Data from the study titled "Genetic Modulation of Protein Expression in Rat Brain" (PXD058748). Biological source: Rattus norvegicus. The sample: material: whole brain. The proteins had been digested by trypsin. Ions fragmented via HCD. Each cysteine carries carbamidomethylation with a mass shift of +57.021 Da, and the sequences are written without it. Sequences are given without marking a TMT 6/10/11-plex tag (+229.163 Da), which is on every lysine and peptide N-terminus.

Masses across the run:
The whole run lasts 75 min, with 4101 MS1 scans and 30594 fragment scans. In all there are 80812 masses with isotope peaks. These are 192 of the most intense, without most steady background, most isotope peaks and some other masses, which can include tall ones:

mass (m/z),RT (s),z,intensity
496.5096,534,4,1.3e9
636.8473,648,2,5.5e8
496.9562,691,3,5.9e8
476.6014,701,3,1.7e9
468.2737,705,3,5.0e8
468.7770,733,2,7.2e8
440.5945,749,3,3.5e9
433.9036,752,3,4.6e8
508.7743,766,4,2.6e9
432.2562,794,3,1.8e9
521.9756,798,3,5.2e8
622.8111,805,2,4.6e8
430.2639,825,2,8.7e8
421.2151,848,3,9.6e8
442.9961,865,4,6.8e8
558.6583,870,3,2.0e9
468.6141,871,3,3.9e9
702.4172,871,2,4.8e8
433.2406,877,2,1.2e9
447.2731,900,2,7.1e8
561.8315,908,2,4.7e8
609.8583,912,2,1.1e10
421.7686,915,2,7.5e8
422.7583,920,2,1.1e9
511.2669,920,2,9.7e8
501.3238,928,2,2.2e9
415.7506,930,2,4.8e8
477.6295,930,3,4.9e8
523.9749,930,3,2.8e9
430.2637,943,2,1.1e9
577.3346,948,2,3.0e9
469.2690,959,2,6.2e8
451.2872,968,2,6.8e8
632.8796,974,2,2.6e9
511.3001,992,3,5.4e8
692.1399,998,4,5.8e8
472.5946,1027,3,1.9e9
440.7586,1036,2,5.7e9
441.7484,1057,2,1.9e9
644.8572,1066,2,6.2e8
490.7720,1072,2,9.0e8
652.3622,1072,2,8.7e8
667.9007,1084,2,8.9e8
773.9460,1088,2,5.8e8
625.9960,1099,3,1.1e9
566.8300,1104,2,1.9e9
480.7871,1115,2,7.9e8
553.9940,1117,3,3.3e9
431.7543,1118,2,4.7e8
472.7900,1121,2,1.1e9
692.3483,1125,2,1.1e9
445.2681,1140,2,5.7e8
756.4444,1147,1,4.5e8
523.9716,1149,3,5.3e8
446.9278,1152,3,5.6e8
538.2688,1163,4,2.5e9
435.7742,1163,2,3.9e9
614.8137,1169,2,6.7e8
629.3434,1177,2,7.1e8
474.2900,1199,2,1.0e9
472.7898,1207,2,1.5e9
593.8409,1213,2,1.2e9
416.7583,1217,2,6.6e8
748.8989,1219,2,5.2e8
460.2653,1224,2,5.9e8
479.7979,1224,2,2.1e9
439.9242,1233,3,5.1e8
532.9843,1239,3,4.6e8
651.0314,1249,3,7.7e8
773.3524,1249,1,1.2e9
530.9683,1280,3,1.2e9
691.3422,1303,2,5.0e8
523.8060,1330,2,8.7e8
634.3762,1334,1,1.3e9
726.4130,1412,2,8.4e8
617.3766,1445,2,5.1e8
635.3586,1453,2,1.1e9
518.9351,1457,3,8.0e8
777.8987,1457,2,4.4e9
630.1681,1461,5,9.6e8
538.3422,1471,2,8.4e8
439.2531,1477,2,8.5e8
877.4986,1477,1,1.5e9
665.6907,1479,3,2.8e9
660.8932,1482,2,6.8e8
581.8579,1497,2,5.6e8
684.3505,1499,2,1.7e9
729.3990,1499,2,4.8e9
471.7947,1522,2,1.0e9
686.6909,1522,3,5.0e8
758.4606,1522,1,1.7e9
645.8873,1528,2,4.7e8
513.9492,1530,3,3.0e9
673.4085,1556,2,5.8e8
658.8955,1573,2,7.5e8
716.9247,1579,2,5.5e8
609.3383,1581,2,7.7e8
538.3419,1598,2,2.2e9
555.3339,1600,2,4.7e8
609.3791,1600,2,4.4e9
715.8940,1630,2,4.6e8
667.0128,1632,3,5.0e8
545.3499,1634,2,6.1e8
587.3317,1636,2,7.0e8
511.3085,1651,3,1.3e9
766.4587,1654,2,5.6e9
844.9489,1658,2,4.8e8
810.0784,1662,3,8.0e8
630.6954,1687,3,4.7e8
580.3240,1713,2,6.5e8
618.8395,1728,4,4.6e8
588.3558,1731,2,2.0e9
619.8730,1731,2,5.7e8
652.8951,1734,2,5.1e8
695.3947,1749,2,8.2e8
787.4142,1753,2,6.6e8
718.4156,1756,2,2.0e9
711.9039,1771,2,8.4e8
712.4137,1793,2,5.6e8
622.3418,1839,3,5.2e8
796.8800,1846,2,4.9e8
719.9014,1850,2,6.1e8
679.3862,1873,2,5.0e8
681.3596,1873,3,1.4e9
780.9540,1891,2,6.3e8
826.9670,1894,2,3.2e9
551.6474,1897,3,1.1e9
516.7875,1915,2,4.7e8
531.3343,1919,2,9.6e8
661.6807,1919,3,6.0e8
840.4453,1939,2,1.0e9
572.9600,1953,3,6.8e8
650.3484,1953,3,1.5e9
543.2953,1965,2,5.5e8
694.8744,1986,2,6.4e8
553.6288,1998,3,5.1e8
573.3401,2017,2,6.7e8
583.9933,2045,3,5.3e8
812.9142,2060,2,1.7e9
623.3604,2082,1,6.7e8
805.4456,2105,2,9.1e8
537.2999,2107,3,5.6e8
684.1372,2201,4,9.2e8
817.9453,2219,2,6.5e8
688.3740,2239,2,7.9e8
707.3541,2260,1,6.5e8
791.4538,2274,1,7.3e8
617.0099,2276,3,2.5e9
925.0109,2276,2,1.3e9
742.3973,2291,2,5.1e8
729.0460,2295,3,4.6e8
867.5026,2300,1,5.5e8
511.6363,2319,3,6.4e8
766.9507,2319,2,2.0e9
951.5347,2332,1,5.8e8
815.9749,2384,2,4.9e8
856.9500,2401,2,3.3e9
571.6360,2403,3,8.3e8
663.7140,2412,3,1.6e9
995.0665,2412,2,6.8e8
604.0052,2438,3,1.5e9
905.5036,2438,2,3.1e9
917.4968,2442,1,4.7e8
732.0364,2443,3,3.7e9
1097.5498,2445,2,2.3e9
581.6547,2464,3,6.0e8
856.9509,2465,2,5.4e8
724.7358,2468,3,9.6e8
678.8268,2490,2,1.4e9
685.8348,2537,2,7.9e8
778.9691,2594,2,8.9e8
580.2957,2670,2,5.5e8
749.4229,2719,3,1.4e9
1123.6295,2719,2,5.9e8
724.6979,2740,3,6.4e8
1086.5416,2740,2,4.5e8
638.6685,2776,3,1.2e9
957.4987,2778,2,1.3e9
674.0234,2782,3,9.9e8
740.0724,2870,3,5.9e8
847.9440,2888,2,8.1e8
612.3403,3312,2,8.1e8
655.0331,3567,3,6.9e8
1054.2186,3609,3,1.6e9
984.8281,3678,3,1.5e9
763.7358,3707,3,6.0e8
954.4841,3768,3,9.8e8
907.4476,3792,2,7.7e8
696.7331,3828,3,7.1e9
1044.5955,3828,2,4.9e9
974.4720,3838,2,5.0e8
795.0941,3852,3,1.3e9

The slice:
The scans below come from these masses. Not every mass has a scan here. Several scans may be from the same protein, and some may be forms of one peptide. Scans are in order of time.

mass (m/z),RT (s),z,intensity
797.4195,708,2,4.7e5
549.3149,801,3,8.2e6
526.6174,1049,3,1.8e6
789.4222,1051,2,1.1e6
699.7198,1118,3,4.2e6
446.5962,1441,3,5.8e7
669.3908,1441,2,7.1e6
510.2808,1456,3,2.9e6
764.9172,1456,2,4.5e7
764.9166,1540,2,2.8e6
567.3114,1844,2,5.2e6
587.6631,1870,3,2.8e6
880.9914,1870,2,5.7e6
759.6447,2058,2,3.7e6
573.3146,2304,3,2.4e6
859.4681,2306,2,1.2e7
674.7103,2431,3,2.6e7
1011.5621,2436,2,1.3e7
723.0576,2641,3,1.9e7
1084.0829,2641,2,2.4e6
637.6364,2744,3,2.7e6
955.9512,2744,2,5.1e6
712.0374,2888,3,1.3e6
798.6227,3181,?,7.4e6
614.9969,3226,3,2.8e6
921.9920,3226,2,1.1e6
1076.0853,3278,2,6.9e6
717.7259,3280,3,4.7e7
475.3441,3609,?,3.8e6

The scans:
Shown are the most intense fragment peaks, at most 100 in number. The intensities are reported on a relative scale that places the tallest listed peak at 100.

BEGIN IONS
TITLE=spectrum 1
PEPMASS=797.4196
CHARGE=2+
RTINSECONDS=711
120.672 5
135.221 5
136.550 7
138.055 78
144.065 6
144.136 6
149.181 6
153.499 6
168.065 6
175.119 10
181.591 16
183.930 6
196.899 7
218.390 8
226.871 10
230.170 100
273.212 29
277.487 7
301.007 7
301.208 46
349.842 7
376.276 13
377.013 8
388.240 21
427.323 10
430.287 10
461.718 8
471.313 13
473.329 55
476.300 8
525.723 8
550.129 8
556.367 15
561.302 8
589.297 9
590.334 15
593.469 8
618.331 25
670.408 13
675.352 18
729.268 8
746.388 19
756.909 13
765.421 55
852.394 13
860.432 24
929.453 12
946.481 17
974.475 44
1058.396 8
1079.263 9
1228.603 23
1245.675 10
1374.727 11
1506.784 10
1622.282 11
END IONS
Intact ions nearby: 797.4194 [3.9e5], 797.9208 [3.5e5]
Identified fragments: 376.276 y1 +K; 473.329 y2 +P; 301.208 b1 +A; 388.240 b2 +S; 618.331 b4 +TE; 675.352 b5 +G; 746.388 b6 +A; 860.432 b7 +N; 974.475 b8 +N; 556.367 y3-CH4SO; 670.408 y4-CH4SO; 273.212 a1; 590.334 a4; 946.481 a8; 765.421 precursor-CH4SO 2+; 230.170 intact tag
Possible peptides:
* ASTEGANNM(ox)PK, near certain
From: Excitatory amino acid transporter 2 (Slc1a2, P31596)

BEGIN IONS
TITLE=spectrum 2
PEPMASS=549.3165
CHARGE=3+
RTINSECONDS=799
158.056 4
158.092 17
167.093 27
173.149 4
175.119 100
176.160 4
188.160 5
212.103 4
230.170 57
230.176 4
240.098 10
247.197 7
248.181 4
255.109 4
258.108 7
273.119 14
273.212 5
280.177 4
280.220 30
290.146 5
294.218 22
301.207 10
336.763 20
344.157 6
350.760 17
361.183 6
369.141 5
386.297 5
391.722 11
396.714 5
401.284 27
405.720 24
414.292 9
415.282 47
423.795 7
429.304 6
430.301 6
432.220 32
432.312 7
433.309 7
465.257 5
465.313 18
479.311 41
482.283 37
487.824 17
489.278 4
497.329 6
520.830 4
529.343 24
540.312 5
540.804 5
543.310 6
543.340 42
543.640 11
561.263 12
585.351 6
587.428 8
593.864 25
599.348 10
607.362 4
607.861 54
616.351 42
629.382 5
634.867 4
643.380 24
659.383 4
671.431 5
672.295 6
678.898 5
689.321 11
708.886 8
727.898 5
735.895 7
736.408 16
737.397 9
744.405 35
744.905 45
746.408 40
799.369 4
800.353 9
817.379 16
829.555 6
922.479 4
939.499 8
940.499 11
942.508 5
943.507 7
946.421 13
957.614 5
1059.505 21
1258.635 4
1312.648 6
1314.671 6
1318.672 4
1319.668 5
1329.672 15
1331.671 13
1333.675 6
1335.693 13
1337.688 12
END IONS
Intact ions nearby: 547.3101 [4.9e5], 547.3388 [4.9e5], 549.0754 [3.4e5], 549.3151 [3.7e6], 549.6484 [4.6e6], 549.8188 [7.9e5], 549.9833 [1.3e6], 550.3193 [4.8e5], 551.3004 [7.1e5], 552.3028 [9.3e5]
Identified fragments: 175.119 y1 +R; 290.146 y2 +D; 361.183 y3 +A; 432.220 y4 +A; 561.263 y5 +E; 689.321 y6 +Q; 817.379 y7 +Q; 946.421 y8 +E; 1059.505 y9 +L; 587.428 b1 +K; 294.218 b1 2+; 350.760 b2 2+ +L; 829.555 b3 +E; 415.282 b3 2+; 957.614 b4 +Q; 479.311 b4 2+; 543.340 b5 2+ +Q; 607.861 b6 2+ +E; 643.380 b7 2+ +A; 678.898 b8 2+ +A; 736.408 b9 2+ +D; 158.092 y1-NH3; 273.119 y2-NH3; 344.157 y3-NH3; 672.295 y6-NH3; 799.369 y7-H2O; 800.353 y7-NH3; 599.348 b6-NH3 2+; 634.867 b7-NH3 2+; 727.898 b9-NH3 2+; 543.310 precursor-H2O 3+; 543.640 precursor-NH3 3+; 240.098 int. EQ-H2O; 258.108 int. EQ; 230.170 intact tag
Possible peptides:
* KLEQQEAADR, near certain
From: Leucine rich repeat containing 45 (Lrrc45, A0A0G2K878)

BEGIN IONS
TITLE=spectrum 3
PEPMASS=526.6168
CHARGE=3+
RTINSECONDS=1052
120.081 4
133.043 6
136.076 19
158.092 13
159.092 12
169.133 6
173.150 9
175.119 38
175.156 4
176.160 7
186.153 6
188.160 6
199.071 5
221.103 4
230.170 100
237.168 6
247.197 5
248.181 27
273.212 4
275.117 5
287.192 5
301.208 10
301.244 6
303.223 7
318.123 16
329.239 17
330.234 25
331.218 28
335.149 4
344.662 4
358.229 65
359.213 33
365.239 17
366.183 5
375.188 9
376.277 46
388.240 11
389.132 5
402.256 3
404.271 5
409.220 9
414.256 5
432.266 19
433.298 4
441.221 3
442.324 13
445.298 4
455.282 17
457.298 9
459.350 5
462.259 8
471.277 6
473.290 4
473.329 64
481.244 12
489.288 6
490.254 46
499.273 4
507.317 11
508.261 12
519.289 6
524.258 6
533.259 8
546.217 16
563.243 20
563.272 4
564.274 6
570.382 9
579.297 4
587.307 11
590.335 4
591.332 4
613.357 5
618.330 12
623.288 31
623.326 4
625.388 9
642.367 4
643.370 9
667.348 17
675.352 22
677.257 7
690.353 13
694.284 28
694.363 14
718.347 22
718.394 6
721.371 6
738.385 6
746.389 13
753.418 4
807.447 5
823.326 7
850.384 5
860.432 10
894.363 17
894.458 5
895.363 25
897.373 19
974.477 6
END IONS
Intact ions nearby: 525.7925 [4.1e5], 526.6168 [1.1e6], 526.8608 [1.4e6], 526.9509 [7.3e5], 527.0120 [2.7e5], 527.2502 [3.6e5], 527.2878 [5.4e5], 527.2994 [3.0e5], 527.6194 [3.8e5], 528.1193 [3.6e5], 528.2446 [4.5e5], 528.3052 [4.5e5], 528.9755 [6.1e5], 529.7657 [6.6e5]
Compared with scan 1, the neutral mass is about 16.00 Da lighter. Shared peaks include scan 1's b2, b4, b5, b6, b7, b8, y1 and y2.
Identified fragments: 376.277 y1 +K; 473.329 y2 +P; 237.168 y2 2+; 301.208 b1 +A; 388.240 b2 +S; 489.288 b3 +T; 618.330 b4 +E; 675.352 b5 +G; 746.389 b6 +A; 860.432 b7 +N; 974.477 b8 +N; 471.277 b3-H2O; 273.212 a1; 590.335 a4; 718.394 a6; 230.170 intact tag
Possible peptides:
* ASTEGANNMPK, near certain
From: Excitatory amino acid transporter 2 (Slc1a2, P31596)

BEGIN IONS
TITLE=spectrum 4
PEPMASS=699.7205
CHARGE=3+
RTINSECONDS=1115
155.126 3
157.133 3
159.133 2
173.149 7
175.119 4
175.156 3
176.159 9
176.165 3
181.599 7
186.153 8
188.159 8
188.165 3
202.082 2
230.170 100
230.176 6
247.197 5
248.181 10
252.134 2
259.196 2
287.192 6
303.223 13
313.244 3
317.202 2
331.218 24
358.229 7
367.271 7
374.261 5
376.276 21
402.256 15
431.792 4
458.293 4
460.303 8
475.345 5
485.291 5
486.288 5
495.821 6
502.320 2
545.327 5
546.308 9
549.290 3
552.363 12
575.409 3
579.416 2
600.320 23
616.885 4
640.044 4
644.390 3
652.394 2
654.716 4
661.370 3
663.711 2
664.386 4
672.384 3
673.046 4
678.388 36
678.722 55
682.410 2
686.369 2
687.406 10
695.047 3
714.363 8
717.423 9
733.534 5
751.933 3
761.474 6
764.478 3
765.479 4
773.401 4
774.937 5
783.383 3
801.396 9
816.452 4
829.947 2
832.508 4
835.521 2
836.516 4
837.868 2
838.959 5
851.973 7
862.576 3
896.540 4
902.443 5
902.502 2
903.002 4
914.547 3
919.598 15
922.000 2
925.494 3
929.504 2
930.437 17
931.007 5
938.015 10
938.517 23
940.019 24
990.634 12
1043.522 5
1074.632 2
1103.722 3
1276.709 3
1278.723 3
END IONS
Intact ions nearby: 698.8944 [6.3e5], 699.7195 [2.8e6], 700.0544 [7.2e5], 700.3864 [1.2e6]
Identified fragments: 376.276 y1 +K; 733.534 y2 +K; 367.271 y2 2+; 862.576 y3 +E; 431.792 y3 2+; 919.598 y4 +G; 460.303 y4 2+; 990.634 y5 +A; 495.821 y5 2+; 1103.722 y6 +I; 552.363 y6 2+; 616.885 y7 2+ +E; 717.423 y9 2+ +NS; 774.937 y10 2+ +D; 331.218 b1 +T; 402.256 b2 +A; 549.290 b3 +M(ox); 485.291 b3-CH4SO; 600.320 b4-CH4SO; 714.363 b5-CH4SO; 801.396 b6-CH4SO; 930.437 b7-CH4SO; 1043.522 b8-CH4SO; 303.223 a1; 374.261 a2; 678.388 precursor-CH4SO 3+; 230.170 intact tag; 678.722 precursor-CH4SO 3+ 13C
Possible peptides:
* TAM(ox)DNSEIAGEKK, near certain
From: MICOS complex subunit Mic60 (Immt, Q3KR86)
Apparently also in the isolation window: GAQPVQDVK, charge 2, m/z 700.42; its peaks: 358.229 b2; 475.345 y2; 486.288 b3; 682.410 b5; 914.547 y6; 925.494 b7

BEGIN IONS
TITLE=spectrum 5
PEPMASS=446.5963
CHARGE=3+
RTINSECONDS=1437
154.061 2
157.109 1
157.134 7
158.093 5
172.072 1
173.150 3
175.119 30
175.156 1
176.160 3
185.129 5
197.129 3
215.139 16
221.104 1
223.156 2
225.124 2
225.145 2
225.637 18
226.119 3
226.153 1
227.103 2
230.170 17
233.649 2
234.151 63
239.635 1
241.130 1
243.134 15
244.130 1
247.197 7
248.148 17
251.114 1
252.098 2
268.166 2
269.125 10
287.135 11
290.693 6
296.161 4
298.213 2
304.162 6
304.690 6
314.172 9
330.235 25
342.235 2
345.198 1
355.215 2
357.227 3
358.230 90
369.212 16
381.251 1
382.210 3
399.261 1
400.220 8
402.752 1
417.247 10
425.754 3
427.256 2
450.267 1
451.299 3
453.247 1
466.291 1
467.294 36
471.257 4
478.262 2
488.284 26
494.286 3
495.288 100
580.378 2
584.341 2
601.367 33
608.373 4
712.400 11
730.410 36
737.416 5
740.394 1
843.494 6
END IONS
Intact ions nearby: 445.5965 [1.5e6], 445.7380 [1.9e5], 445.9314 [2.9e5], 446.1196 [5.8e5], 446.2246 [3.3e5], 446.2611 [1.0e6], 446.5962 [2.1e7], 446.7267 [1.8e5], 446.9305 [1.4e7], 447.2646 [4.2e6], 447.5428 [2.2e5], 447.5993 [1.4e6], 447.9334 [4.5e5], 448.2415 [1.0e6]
Identified fragments: 175.119 y1 +R; 304.162 y2 +E; 417.247 y3 +L; 488.284 y4 +A; 601.367 y5 +L; 730.410 y6 +E; 843.494 y7 +I; 358.230 b1 +Q; 495.288 b2 +H; 248.148 b2 2+; 608.373 b3 +I; 304.690 b3 2+; 737.416 b4 +E; 369.212 b4 2+; 425.754 b5 2+ +L; 157.109 y1-H2O; 158.093 y1-NH3; 287.135 y2-NH3; 400.220 y3-NH3; 471.257 y4-NH3; 584.341 y5-NH3; 712.400 y6-H2O; 478.262 b2-NH3; 239.635 b2-NH3 2+; 330.235 a1; 467.294 a2; 580.378 a3; 157.134 int. LA-CO; 185.129 int. LA; 215.139 int. IE-CO; 225.124 int. IE-H2O; 243.134 int. IE; 296.161 int. ELA-H2O; 298.213 int. LAL; 314.172 int. ELA; 427.256 int. IELA; 230.170 intact tag
Possible peptides:
* QHIELALER, near certain
From: MICOS complex subunit Mic60 (Immt, Q3KR86)

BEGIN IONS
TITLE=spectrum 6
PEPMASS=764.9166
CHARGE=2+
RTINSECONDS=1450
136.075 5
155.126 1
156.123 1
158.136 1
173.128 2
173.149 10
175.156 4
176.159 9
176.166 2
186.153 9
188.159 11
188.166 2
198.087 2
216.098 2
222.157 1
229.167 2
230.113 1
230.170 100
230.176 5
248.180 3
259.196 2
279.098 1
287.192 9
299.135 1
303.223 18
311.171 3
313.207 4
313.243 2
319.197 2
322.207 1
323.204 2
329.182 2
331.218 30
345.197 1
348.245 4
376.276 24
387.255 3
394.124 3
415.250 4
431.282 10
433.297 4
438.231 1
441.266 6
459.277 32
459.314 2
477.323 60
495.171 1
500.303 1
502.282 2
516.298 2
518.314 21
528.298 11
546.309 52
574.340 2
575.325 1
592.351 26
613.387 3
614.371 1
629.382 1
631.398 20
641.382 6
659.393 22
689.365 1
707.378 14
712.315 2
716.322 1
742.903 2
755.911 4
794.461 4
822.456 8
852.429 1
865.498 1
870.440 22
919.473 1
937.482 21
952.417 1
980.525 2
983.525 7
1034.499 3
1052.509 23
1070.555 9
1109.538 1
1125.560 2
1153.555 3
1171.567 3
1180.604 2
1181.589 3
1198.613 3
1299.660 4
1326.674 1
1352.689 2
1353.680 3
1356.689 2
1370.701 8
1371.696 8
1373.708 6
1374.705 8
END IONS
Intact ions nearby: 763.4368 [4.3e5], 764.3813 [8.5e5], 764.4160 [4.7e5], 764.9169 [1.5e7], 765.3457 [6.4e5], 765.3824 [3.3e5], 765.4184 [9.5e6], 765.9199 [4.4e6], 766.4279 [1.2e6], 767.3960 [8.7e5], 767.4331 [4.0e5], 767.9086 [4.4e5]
Identified fragments: 376.276 y1 +K; 477.323 y2 +T; 592.351 y3 +D; 707.378 y4 +D; 870.440 y5 +Y; 983.525 y6 +I; 1070.555 y7 +S; 1198.613 y8 +Q; 331.218 b1 +T; 459.277 b2 +Q; 546.309 b3 +S; 659.393 b4 +I; 822.456 b5 +Y; 937.482 b6 +D; 1052.509 b7 +D; 1153.555 b8 +T; 459.314 y2-H2O; 574.340 y3-H2O; 575.325 y3-NH3; 689.365 y4-H2O; 852.429 y5-H2O; 1180.604 y8-H2O; 1181.589 y8-NH3; 441.266 b2-H2O; 528.298 b3-H2O; 641.382 b4-H2O; 919.473 b6-H2O; 1034.499 b7-H2O; 303.223 a1; 431.282 a2; 518.314 a3; 631.398 a4; 794.461 a5; 1125.560 a8; 755.911 precursor-H2O 2+; 198.087 int. QS-H2O; 216.098 int. QS; 279.098 int. YD; 311.171 int. QSI-H2O; 329.182 int. QSI; 394.124 int. YDD; 495.171 int. YDDT; 136.075 imm(Y); 230.170 intact tag
Possible peptides:
* TQSIYDDTK, near certain
From: a variant or close relative of Excitatory amino acid transporter 2 (Slc1a2, P31596)

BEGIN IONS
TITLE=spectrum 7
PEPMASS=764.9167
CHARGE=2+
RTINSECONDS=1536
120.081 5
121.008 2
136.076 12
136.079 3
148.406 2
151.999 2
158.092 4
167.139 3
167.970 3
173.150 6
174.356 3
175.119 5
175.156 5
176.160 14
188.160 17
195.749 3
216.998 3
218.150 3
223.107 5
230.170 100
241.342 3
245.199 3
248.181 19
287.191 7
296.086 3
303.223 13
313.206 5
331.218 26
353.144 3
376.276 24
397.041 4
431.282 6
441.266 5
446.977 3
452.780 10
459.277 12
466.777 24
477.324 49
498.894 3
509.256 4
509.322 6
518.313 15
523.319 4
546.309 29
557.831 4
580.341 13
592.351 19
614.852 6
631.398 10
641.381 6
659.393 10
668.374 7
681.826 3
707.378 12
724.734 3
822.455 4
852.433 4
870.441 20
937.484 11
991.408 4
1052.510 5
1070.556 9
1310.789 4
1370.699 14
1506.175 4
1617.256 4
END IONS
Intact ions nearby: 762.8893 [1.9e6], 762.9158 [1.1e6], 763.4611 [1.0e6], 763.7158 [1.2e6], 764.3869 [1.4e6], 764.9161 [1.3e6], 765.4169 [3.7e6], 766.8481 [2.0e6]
The same precursor as scan 6. Recurring here: scan 6's b6, b7, y1, y2, y3, y4, y5 and y7.
Identified fragments: 376.276 y1 +K; 477.324 y2 +T; 592.351 y3 +D; 707.378 y4 +D; 870.441 y5 +Y; 1070.556 y7 +SI; 331.218 b1 +T; 459.277 b2 +Q; 546.309 b3 +S; 659.393 b4 +I; 822.455 b5 +Y; 937.484 b6 +D; 1052.510 b7 +D; 852.433 y5-H2O; 441.266 b2-H2O; 641.381 b4-H2O; 303.223 a1; 431.282 a2; 518.313 a3; 631.398 a4; 136.076 imm(Y); 230.170 intact tag
Possible peptides:
* TQSIYDDTK, near certain
From: a variant or close relative of Excitatory amino acid transporter 2 (Slc1a2, P31596)

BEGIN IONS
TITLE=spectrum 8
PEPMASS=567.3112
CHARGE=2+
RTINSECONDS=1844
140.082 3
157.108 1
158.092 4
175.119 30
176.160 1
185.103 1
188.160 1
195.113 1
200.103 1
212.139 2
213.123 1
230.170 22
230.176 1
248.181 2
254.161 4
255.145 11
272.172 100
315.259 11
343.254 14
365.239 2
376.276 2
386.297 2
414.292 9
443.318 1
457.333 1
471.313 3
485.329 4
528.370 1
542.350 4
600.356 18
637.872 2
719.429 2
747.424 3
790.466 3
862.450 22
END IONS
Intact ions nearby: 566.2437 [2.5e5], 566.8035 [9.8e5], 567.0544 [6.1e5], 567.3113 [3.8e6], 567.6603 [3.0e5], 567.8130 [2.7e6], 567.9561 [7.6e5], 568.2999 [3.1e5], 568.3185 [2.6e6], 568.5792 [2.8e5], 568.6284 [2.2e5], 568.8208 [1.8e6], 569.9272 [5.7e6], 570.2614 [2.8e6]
Identified fragments: 175.119 y1 +R; 272.172 y2 +P; 343.254 b1 +I; 414.292 b2 +A; 485.329 b3 +A; 600.356 b4 +D; 747.424 b5 +F; 862.450 b6 +D; 157.108 y1-H2O; 158.092 y1-NH3; 254.161 y2-H2O; 255.145 y2-NH3; 315.259 a1; 386.297 a2; 457.333 a3; 719.429 a5; 230.170 intact tag
Possible peptides:
* IAADFDPR, near certain
From: Immunoglobulin superfamily containing leucine-rich repeat protein 2 (Islr2, M0R4G0)

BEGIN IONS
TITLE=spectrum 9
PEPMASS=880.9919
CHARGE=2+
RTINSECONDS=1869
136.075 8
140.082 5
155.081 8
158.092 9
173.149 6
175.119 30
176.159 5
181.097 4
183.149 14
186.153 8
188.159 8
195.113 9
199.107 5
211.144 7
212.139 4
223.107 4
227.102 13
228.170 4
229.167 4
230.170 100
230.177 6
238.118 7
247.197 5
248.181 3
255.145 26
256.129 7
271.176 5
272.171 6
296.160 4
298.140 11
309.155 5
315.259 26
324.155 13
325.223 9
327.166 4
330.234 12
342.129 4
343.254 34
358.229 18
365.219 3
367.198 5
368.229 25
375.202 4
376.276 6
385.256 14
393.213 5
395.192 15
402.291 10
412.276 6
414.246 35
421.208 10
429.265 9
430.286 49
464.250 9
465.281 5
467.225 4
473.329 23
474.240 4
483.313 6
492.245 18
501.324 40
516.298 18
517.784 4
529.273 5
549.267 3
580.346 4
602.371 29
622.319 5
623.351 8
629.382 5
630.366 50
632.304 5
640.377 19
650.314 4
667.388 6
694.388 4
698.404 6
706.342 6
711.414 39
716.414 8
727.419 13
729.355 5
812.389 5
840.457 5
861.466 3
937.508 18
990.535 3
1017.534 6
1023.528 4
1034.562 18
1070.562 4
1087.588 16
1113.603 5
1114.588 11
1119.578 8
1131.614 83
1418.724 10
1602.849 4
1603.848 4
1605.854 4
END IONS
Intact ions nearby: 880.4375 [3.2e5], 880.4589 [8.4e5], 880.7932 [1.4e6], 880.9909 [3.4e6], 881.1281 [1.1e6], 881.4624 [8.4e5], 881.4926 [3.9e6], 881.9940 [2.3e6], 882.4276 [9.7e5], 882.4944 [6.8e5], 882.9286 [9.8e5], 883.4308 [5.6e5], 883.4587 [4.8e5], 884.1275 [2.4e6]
Identified fragments: 175.119 y1 +R; 385.256 y3 +PL; 640.377 y6 +PGT; 711.414 y7 +A; 840.457 y8 +E; 937.508 y9 +P; 1034.562 y10 +P; 517.784 y10 2+; 1131.614 y11 +P; 1418.724 y14 +SAE; 343.254 b1 +L; 430.286 b2 +S; 501.324 b3 +A; 630.366 b4 +E; 727.419 b5 +P; 158.092 y1-NH3; 271.176 y2-NH3; 368.229 y3-NH3; 623.351 y6-NH3; 694.388 y7-NH3; 1017.534 y10-NH3; 1113.603 y11-H2O; 1114.588 y11-NH3; 622.319 y12-NH3 2+; 412.276 b2-H2O; 483.313 b3-H2O; 315.259 a1; 402.291 a2; 473.329 a3; 602.371 a4; 155.081 int. PG; 181.097 int. TP-H2O; 183.149 int. PL-CO; 195.113 int. PP; 199.107 int. TP; 211.144 int. PL; 227.102 int. EP; 238.118 int. PGT-H2O; 256.129 int. PGT; 298.140 int. AEP; 324.155 int. EPP; 327.166 int. APGT; 395.192 int. AEPP; 421.208 int. EPPP; 492.245 int. PPPEA; 549.267 int. PPEAPG; 230.170 intact tag
Possible peptides:
* LSAEPPPEAPGTPLR, near certain
From: Immunoglobulin superfamily containing leucine-rich repeat protein 2 (Islr2, M0R4G0)

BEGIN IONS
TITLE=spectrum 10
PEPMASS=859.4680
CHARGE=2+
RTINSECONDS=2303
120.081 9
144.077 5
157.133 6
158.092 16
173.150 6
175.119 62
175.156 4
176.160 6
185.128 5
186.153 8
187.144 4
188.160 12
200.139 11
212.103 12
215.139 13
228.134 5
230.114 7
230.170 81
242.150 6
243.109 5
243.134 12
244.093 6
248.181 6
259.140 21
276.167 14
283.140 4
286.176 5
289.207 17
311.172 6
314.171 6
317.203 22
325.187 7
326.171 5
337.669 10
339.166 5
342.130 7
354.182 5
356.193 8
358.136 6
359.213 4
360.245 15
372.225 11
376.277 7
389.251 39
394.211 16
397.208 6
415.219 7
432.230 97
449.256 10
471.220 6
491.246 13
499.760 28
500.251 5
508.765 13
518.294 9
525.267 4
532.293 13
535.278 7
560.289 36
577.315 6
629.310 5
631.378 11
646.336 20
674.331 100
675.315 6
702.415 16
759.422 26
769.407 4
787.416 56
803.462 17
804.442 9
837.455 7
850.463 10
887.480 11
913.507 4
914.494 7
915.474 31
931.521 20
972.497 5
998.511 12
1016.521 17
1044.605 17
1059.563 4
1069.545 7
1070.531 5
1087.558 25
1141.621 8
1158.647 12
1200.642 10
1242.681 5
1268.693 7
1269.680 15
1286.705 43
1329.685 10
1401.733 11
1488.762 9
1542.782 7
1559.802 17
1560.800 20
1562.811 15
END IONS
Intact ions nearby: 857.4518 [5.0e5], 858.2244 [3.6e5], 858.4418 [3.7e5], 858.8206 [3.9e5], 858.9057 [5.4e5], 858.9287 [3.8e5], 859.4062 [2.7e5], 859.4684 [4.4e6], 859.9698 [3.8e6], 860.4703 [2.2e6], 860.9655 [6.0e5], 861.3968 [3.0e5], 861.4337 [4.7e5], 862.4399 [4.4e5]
Identified fragments: 175.119 y1 +R; 276.167 y2 +T; 389.251 y3 +L; 518.294 y4 +E; 631.378 y5 +L; 702.415 y6 +A; 803.462 y7 +T; 931.521 y8 +Q; 1044.605 y9 +L; 1158.647 y10 +N; 1286.705 y11 +Q; 1401.733 y12 +D; 317.203 b1 +S; 432.230 b2 +D; 560.289 b3 +Q; 674.331 b4 +N; 787.416 b5 +L; 915.474 b6 +Q; 1016.521 b7 +T; 1087.558 b8 +A; 1200.642 b9 +L; 1329.685 b10 +E; 158.092 y1-NH3; 259.140 y2-NH3; 372.225 y3-NH3; 913.507 y8-H2O; 914.494 y8-NH3; 1141.621 y10-NH3; 1268.693 y11-H2O; 1269.680 y11-NH3; 769.407 b5-H2O; 998.511 b7-H2O; 1069.545 b8-H2O; 1070.531 b8-NH3; 289.207 a1; 532.293 a3; 646.336 a4; 759.422 a5; 887.480 a6; 1059.563 a8; 850.463 precursor-H2O 2+; 157.133 int. AL-CO; 185.128 int. AL; 187.144 int. LT-CO; 200.139 int. NL-CO; 212.103 int. QT-H2O; 215.139 int. LT; 228.134 int. NL; 230.114 int. QT; 242.150 int. LQ; 243.109 int. QN; 243.134 int. LE; 244.093 int. DQ; 286.176 int. TAL; 314.171 int. ALE; 356.193 int. QNL; 358.136 int. DQN; 415.219 int. TALE; 471.220 int. DQNL; 230.170 intact tag
Possible peptides:
* SDQNLQTALELTR, near certain
From: Importin 7 (Predicted), isoform CRA_c (Ipo7, A6I801)

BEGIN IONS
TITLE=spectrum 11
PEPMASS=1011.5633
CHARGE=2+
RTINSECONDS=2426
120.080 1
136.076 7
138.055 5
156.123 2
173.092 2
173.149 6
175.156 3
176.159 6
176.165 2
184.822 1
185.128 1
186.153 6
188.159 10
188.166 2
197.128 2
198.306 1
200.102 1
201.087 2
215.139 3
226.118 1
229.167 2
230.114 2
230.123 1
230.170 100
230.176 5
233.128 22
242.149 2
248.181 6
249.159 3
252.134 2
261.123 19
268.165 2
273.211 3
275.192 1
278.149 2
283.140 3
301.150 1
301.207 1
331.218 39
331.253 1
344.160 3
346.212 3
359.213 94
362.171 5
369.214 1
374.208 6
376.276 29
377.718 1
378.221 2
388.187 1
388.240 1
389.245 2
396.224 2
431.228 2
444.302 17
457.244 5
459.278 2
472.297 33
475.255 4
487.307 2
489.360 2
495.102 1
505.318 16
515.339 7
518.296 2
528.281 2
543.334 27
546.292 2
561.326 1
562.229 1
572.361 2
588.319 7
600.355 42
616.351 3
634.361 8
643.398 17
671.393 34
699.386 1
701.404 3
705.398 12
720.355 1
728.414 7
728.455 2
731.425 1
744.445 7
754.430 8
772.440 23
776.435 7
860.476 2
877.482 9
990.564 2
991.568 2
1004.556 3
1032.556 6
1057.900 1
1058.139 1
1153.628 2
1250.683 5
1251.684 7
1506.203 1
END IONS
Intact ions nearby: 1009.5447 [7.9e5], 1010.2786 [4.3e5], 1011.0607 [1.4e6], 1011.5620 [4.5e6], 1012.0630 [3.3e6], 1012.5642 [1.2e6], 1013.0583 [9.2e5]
Identified fragments: 376.276 y1 +K; 505.318 y2 +E; 634.361 y3 +E; 705.398 y4 +A; 776.435 y5 +A; 877.482 y6 +T; 990.564 y7 +I; 1153.628 y8 +Y; 1250.683 y9 +P; 359.213 b1 +E; 472.297 b2 +I; 543.334 b3 +A; 600.355 b4 +G; 671.393 b5 +A; 772.440 b6 +T; 1032.556 b8 +PY; 487.307 y2-H2O; 616.351 y3-H2O; 754.430 b6-H2O; 331.218 a1; 444.302 a2; 515.339 a3; 572.361 a4; 643.398 a5; 744.445 a6; 1004.556 a8; 173.092 int. AT; 185.128 int. IA; 197.128 int. IT-H2O; 200.102 int. AGA; 201.087 int. AE; 215.139 int. IT; 230.114 int. GAT; 233.128 int. PY-CO; 242.149 int. IAG; 261.123 int. PY; 301.150 int. AGAT; 344.160 int. TPY-H2O; 362.171 int. TPY; 374.208 int. PYI; 475.255 int. TPYI; 546.292 int. PYITA; 136.076 imm(Y); 230.170 intact tag; 991.568 y7 13C; 1251.684 y9 13C
Possible peptides:
* EIAGATPYITAAEEK, near certain
From: MICOS complex subunit Mic60 (Immt, Q3KR86)

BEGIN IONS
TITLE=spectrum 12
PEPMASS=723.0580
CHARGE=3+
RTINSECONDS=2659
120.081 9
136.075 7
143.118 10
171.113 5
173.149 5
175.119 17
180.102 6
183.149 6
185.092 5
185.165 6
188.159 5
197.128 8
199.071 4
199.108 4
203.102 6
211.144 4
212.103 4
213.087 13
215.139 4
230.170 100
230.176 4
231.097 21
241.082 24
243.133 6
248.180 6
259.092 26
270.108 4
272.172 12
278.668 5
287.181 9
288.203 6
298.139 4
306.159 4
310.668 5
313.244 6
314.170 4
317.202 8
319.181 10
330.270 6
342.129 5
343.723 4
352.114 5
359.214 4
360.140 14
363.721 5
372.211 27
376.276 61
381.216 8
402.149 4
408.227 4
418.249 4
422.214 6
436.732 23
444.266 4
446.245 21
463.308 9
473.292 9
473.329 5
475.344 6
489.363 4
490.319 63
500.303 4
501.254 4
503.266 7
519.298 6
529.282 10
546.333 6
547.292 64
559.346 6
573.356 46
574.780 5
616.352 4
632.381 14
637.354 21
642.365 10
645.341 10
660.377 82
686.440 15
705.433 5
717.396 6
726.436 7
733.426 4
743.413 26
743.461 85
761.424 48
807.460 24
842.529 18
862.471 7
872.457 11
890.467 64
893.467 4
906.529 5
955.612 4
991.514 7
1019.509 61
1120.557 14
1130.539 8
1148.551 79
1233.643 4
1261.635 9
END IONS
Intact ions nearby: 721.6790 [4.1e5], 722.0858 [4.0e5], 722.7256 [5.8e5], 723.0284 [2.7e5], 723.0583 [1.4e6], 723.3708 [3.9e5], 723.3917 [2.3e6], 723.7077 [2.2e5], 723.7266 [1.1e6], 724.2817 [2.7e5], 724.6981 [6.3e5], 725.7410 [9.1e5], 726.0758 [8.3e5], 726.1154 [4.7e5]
Identified fragments: 376.276 y1 +K; 490.319 y2 +N; 637.354 y3 +M(ox); 319.181 y3 2+; 807.460 y5 +GL; 906.529 y6 +V; 317.202 b1 +S; 446.245 b2 +E; 547.292 b3 +T; 660.377 b4 +I; 761.424 b5 +T; 890.467 b6 +E; 1019.509 b7 +E; 1148.551 b8 +E; 1261.635 b9 +L; 473.292 y2-NH3; 573.356 y3-CH4SO; 287.181 y3-CH4SO 2+; 310.668 y3-NH3 2+; 686.440 y4-CH4SO; 743.461 y5-CH4SO; 842.529 y6-CH4SO; 955.612 y7-CH4SO; 529.282 b3-H2O; 642.365 b4-H2O; 743.413 b5-H2O; 872.457 b6-H2O; 1130.539 b8-H2O; 418.249 a2; 519.298 a3; 632.381 a4; 733.426 a5; 862.471 a6; 991.514 a7; 1120.557 a8; 1233.643 a9; 143.118 int. GL-CO; 171.113 int. GL; 197.128 int. TI-H2O; 203.102 int. ET-CO; 213.087 int. ET-H2O; 215.139 int. TI; 231.097 int. ET; 241.082 int. EE-H2O; 243.133 int. EL; 259.092 int. EE; 342.129 int. TEE-H2O; 360.140 int. TEE; 230.170 intact tag
Possible peptides:
* SETITEEELVGLM(ox)NK, near certain
From: Carbonyl reductase [NADPH] 1 (Cbr1, P47727)

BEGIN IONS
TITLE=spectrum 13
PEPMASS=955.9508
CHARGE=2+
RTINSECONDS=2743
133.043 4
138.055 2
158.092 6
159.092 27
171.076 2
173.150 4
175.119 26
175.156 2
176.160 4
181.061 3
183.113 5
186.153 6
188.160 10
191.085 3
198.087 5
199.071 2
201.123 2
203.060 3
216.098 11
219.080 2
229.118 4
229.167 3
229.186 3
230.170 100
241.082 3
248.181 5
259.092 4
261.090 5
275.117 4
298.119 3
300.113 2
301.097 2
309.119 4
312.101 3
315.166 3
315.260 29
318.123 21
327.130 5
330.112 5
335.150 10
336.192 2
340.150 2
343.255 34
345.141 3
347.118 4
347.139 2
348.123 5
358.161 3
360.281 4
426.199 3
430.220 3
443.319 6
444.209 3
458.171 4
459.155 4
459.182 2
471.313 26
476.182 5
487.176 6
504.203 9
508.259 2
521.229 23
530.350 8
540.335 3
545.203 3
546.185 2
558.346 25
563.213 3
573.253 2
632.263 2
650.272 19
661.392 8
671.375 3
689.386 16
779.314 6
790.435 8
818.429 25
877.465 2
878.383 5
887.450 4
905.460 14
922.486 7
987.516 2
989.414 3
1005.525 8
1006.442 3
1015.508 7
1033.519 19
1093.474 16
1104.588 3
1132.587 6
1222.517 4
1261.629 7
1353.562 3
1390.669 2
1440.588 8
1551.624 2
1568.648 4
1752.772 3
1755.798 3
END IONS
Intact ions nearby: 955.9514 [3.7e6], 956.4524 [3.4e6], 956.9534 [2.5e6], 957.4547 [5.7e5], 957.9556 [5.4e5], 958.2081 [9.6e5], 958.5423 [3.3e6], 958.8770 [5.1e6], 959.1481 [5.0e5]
Identified fragments: 175.119 y1 +R; 335.150 y2 +C; 521.229 y3 +W; 650.272 y4 +E; 779.314 y5 +E; 878.383 y6 +V; 1006.442 y7 +Q; 1093.474 y8 +S; 1222.517 y9 +E; 1353.562 y10 +M; 1440.588 y11 +S; 1568.648 y12 +Q; 343.255 b1 +L; 471.313 b2 +Q; 558.346 b3 +S; 689.386 b4 +M; 818.429 b5 +E; 905.460 b6 +S; 1033.519 b7 +Q; 1132.587 b8 +V; 1261.629 b9 +E; 1390.669 b10 +E; 158.092 y1-NH3; 318.123 y2-NH3; 504.203 y3-NH3; 632.263 y4-H2O; 989.414 y7-NH3; 1551.624 y12-NH3; 540.335 b3-H2O; 671.375 b4-H2O; 887.450 b6-H2O; 1015.508 b7-H2O; 315.260 a1; 443.319 a2; 530.350 a3; 661.392 a4; 790.435 a5; 877.465 a6; 1005.525 a7; 1104.588 a8; 191.085 int. SM-CO; 198.087 int. QS-H2O; 201.123 int. VE-CO; 216.098 int. QS; 219.080 int. SM; 229.118 int. VE; 241.082 int. EE-H2O; 259.092 int. EE; 261.090 int. ME; 315.166 int. SQV; 327.130 int. ESQ-H2O; 330.112 int. SME-H2O; 340.150 int. VEE-H2O; 345.141 int. ESQ; 347.118 int. WC; 347.139 int. QSM; 348.123 int. SME; 358.161 int. VEE; 444.209 int. ESQV; 476.182 int. QSME; 133.043 imm(C(cam)); 159.092 imm(W); 230.170 intact tag
Possible peptides:
* LQSMESQVEEWCR, near certain
From: Spectrin, beta, non-erythrocytic 4 (Sptbn4, A0A0G2K677)

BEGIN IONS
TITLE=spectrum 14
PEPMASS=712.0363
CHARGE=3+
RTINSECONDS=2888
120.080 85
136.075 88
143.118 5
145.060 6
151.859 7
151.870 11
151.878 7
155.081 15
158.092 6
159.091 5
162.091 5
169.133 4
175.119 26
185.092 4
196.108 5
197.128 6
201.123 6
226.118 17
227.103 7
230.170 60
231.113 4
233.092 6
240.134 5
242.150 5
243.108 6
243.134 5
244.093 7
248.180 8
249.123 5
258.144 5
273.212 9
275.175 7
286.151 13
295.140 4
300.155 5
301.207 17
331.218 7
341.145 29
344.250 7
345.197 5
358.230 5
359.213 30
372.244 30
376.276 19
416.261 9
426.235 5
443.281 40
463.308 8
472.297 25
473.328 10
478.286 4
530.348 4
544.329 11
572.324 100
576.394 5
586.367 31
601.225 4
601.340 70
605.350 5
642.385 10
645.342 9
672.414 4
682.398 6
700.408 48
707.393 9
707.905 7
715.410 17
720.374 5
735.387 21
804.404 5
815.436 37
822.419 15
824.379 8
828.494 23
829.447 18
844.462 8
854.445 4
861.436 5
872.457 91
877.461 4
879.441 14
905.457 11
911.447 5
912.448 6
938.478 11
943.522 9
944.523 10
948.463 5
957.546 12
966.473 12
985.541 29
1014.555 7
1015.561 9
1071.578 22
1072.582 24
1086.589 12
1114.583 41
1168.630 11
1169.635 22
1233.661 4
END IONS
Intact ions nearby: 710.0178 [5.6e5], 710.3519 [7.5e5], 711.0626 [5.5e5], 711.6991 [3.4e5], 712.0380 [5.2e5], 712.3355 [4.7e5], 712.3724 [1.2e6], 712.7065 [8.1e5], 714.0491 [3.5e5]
Identified fragments: 175.119 y1 +R; 416.261 y3 +LQ; 586.367 y5 +GL; 715.410 y6 +E; 828.494 y7 +L; 943.522 y8 +D; 1014.555 y9 +A; 1071.578 y10 +G; 1168.630 y11 +P; 301.207 b1 +A; 372.244 b2 +A; 443.281 b3 +A; 572.324 b4 +E; 735.387 b5 +Y; 822.419 b6 +S; 879.441 b7 +G; 966.473 b8 +S; 158.092 y1-NH3; 286.151 y2-NH3; 804.404 b6-H2O; 861.436 b7-H2O; 948.463 b8-H2O; 273.212 a1; 344.250 a2; 544.329 a4; 707.393 a5; 938.478 a8; 226.118 int. PGA; 244.093 int. GAD; 300.155 int. ADL; 341.145 int. PGAD; 136.075 imm(Y); 230.170 intact tag; 944.523 y8 13C; 1072.582 y10 13C
Possible peptides:
* AAAEYSGSPGADLEGLLQR, near certain
From: 2-oxoglutarate and iron-dependent oxygenase domain containing 2 (Ogfod2, A0ABK0LFE4)

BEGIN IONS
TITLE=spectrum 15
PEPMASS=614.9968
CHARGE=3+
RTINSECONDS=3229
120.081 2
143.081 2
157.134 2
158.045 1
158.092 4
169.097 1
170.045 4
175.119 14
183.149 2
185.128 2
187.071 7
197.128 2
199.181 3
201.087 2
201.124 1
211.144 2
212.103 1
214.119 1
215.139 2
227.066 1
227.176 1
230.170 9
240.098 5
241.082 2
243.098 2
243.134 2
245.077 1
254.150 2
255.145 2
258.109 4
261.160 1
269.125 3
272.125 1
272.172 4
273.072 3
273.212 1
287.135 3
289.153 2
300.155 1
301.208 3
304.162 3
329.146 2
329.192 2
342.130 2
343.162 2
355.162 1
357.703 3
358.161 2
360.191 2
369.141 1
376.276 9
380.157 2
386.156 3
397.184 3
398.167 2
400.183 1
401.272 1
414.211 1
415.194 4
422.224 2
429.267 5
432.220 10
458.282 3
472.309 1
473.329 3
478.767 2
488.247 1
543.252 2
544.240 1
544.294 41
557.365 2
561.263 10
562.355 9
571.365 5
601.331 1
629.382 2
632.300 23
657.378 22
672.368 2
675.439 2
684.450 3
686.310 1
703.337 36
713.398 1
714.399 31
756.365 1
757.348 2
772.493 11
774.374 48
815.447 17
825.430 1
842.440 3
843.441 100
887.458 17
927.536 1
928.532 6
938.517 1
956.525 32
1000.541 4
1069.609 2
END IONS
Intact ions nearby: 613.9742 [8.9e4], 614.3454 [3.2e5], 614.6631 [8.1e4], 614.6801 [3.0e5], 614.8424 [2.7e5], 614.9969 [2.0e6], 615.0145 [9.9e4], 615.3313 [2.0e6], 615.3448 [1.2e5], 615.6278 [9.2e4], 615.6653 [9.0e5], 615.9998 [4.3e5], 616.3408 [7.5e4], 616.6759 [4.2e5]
Identified fragments: 175.119 y1 +R; 304.162 y2 +E; 432.220 y3 +Q; 561.263 y4 +E; 632.300 y5 +A; 703.337 y6 +A; 774.374 y7 +A; 887.458 y8 +L; 1000.541 y9 +L; 301.208 b1 +A; 429.267 b2 +Q; 544.294 b3 +D; 657.378 b4 +L; 714.399 b5 +G; 843.441 b6 +E; 956.525 b7 +L; 1069.609 b8 +L; 158.092 y1-NH3; 287.135 y2-NH3; 414.211 y3-H2O; 415.194 y3-NH3; 543.252 y4-H2O; 544.240 y4-NH3; 686.310 y6-NH3; 756.365 y7-H2O; 757.348 y7-NH3; 825.430 b6-H2O; 938.517 b7-H2O; 273.212 a1; 401.272 a2; 629.382 a4; 815.447 a6; 928.532 a7; 143.081 int. AA; 157.134 int. LA-CO; 185.128 int. LA; 187.071 int. GE; 199.181 int. LL-CO; 201.087 int. AE; 214.119 int. AAA; 215.139 int. EL-CO; 227.176 int. LL; 240.098 int. EQ-H2O; 243.134 int. EL; 258.109 int. EQ; 272.125 int. AAE; 300.155 int. LGE; 329.146 int. AEQ; 343.162 int. AAAE; 400.183 int. AAEQ; 230.170 intact tag
Possible peptides:
* AQDLGELLAAAEQER, near certain
From: Leucine rich repeat containing 45 (Lrrc45, A0A0G2K878)
Apparently also in the isolation window: VELLQDELALSEPR, charge 3, m/z 614.35; its peaks: 272.172 y2; 458.282 b2; 488.247 y4; 571.365 b3; 601.331 y5; 672.368 y6; 684.450 b4; 927.536 b6

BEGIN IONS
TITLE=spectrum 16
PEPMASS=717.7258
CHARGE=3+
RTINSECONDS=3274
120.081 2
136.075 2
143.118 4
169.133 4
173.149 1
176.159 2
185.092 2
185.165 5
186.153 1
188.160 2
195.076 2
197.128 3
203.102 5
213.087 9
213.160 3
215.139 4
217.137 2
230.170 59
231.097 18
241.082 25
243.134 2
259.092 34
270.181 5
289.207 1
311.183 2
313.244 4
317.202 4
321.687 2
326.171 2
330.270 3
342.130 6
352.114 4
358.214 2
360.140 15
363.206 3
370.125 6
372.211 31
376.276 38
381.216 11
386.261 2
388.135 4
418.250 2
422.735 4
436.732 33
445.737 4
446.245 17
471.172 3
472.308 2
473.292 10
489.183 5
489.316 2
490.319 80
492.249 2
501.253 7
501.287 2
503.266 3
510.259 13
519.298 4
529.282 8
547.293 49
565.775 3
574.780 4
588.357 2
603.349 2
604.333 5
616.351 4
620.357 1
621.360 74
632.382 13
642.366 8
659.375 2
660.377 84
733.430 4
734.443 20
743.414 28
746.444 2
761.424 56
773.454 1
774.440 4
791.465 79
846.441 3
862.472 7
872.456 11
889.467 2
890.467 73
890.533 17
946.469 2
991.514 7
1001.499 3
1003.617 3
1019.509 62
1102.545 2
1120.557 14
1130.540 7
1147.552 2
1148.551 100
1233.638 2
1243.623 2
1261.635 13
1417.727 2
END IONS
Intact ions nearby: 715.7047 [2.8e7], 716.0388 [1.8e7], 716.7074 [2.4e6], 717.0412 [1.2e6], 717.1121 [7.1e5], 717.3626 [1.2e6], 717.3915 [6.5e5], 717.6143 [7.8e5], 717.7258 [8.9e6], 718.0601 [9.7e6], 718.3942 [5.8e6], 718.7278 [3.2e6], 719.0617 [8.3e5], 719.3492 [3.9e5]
Compared with scan 12, the neutral mass is about 16.00 Da lighter. Shared peaks include scan 12's b4, b5, b6, b7, b8, b9, y1 and y2. Moved by the same mass, divided by the ion's charge: scan 12's y3 to 621.360, y3 2+ to 311.183, y5 to 791.465, y6 to 890.533.
Identified fragments: 376.276 y1 +K; 490.319 y2 +N; 621.360 y3 +M; 311.183 y3 2+; 734.443 y4 +L; 791.465 y5 +G; 890.533 y6 +V; 1003.617 y7 +L; 317.202 b1 +S; 446.245 b2 +E; 547.293 b3 +T; 660.377 b4 +I; 761.424 b5 +T; 890.467 b6 +E; 1019.509 b7 +E; 1148.551 b8 +E; 1261.635 b9 +L; 1417.727 b11 +VG; 472.308 y2-H2O; 473.292 y2-NH3; 603.349 y3-H2O; 604.333 y3-NH3; 774.440 y5-NH3; 529.282 b3-H2O; 642.366 b4-H2O; 743.414 b5-H2O; 872.456 b6-H2O; 1001.499 b7-H2O; 1130.540 b8-H2O; 1243.623 b9-H2O; 289.207 a1; 418.250 a2; 519.298 a3; 632.382 a4; 733.430 a5; 862.472 a6; 991.514 a7; 1120.557 a8; 1233.638 a9; 185.165 int. LV-CO; 197.128 int. TI-H2O; 203.102 int. ET-CO; 213.087 int. ET-H2O; 213.160 int. LV; 215.139 int. TI; 231.097 int. ET; 241.082 int. EE-H2O; 243.134 int. EL; 259.092 int. EE; 270.181 int. LVG; 342.130 int. TEE-H2O; 360.140 int. TEE; 370.125 int. EEE-H2O; 388.135 int. EEE; 489.183 int. TEEE; 230.170 intact tag
Possible peptides:
* SETITEEELVGLMNK, near certain
From: Carbonyl reductase [NADPH] 1 (Cbr1, P47727)

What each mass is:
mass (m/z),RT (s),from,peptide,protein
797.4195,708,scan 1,ASTEGANNM(ox)PK,Slc1a2
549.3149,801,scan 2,KLEQQEAADR,Lrrc45
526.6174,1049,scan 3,ASTEGANNMPK,Slc1a2
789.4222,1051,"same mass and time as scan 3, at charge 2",ASTEGANNMPK,Slc1a2
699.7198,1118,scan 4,TAM(ox)DNSEIAGEKK,Immt
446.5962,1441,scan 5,QHIELALER,Immt
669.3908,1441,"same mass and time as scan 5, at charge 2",QHIELALER,Immt
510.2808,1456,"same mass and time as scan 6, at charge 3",TQSIYDDTK,a variant or close relative of Slc1a2
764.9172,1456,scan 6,TQSIYDDTK,a variant or close relative of Slc1a2
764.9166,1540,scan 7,TQSIYDDTK,a variant or close relative of Slc1a2
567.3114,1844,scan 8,IAADFDPR,Islr2
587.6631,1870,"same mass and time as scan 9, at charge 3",LSAEPPPEAPGTPLR,Islr2
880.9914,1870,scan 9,LSAEPPPEAPGTPLR,Islr2
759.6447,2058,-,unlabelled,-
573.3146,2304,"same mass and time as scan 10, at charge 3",SDQNLQTALELTR,Ipo7
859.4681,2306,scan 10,SDQNLQTALELTR,Ipo7
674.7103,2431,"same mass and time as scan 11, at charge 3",EIAGATPYITAAEEK,Immt
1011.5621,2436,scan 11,EIAGATPYITAAEEK,Immt
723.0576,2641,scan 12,SETITEEELVGLM(ox)NK,Cbr1
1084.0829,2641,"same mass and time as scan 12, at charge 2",SETITEEELVGLM(ox)NK,Cbr1
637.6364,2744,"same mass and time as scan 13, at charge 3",LQSMESQVEEWCR,Sptbn4
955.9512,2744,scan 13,LQSMESQVEEWCR,Sptbn4
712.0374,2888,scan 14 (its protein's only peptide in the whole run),AAAEYSGSPGADLEGLLQR,Ogfod2 (rests on one peptide)
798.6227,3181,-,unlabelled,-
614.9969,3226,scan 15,AQDLGELLAAAEQER,Lrrc45
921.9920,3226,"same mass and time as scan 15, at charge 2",AQDLGELLAAAEQER,Lrrc45
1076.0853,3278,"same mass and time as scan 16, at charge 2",SETITEEELVGLMNK,Cbr1
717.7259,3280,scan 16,SETITEEELVGLMNK,Cbr1
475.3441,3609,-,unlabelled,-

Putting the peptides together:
- Scans 1, 3, 6 and 7: 2 peptides of Excitatory amino acid transporter 2 (Slc1a2, P31596) or of its close relatives.
- Scans 2 and 15: 2 peptides of Leucine rich repeat containing 45 (Lrrc45, A0A0G2K878). These scans cover residues 384-398 and 410-419 of its 735 residues.
- Scans 4, 5 and 11: 3 peptides of MICOS complex subunit Mic60 (Immt, Q3KR86). These scans cover residues 210-222, 268-282 and 380-388 of its 609 residues.
- Scans 8 and 9: 2 peptides of Immunoglobulin superfamily containing leucine-rich repeat protein 2 (Islr2, M0R4G0). These scans cover residues 238-252 and 642-649 of its 746 residues.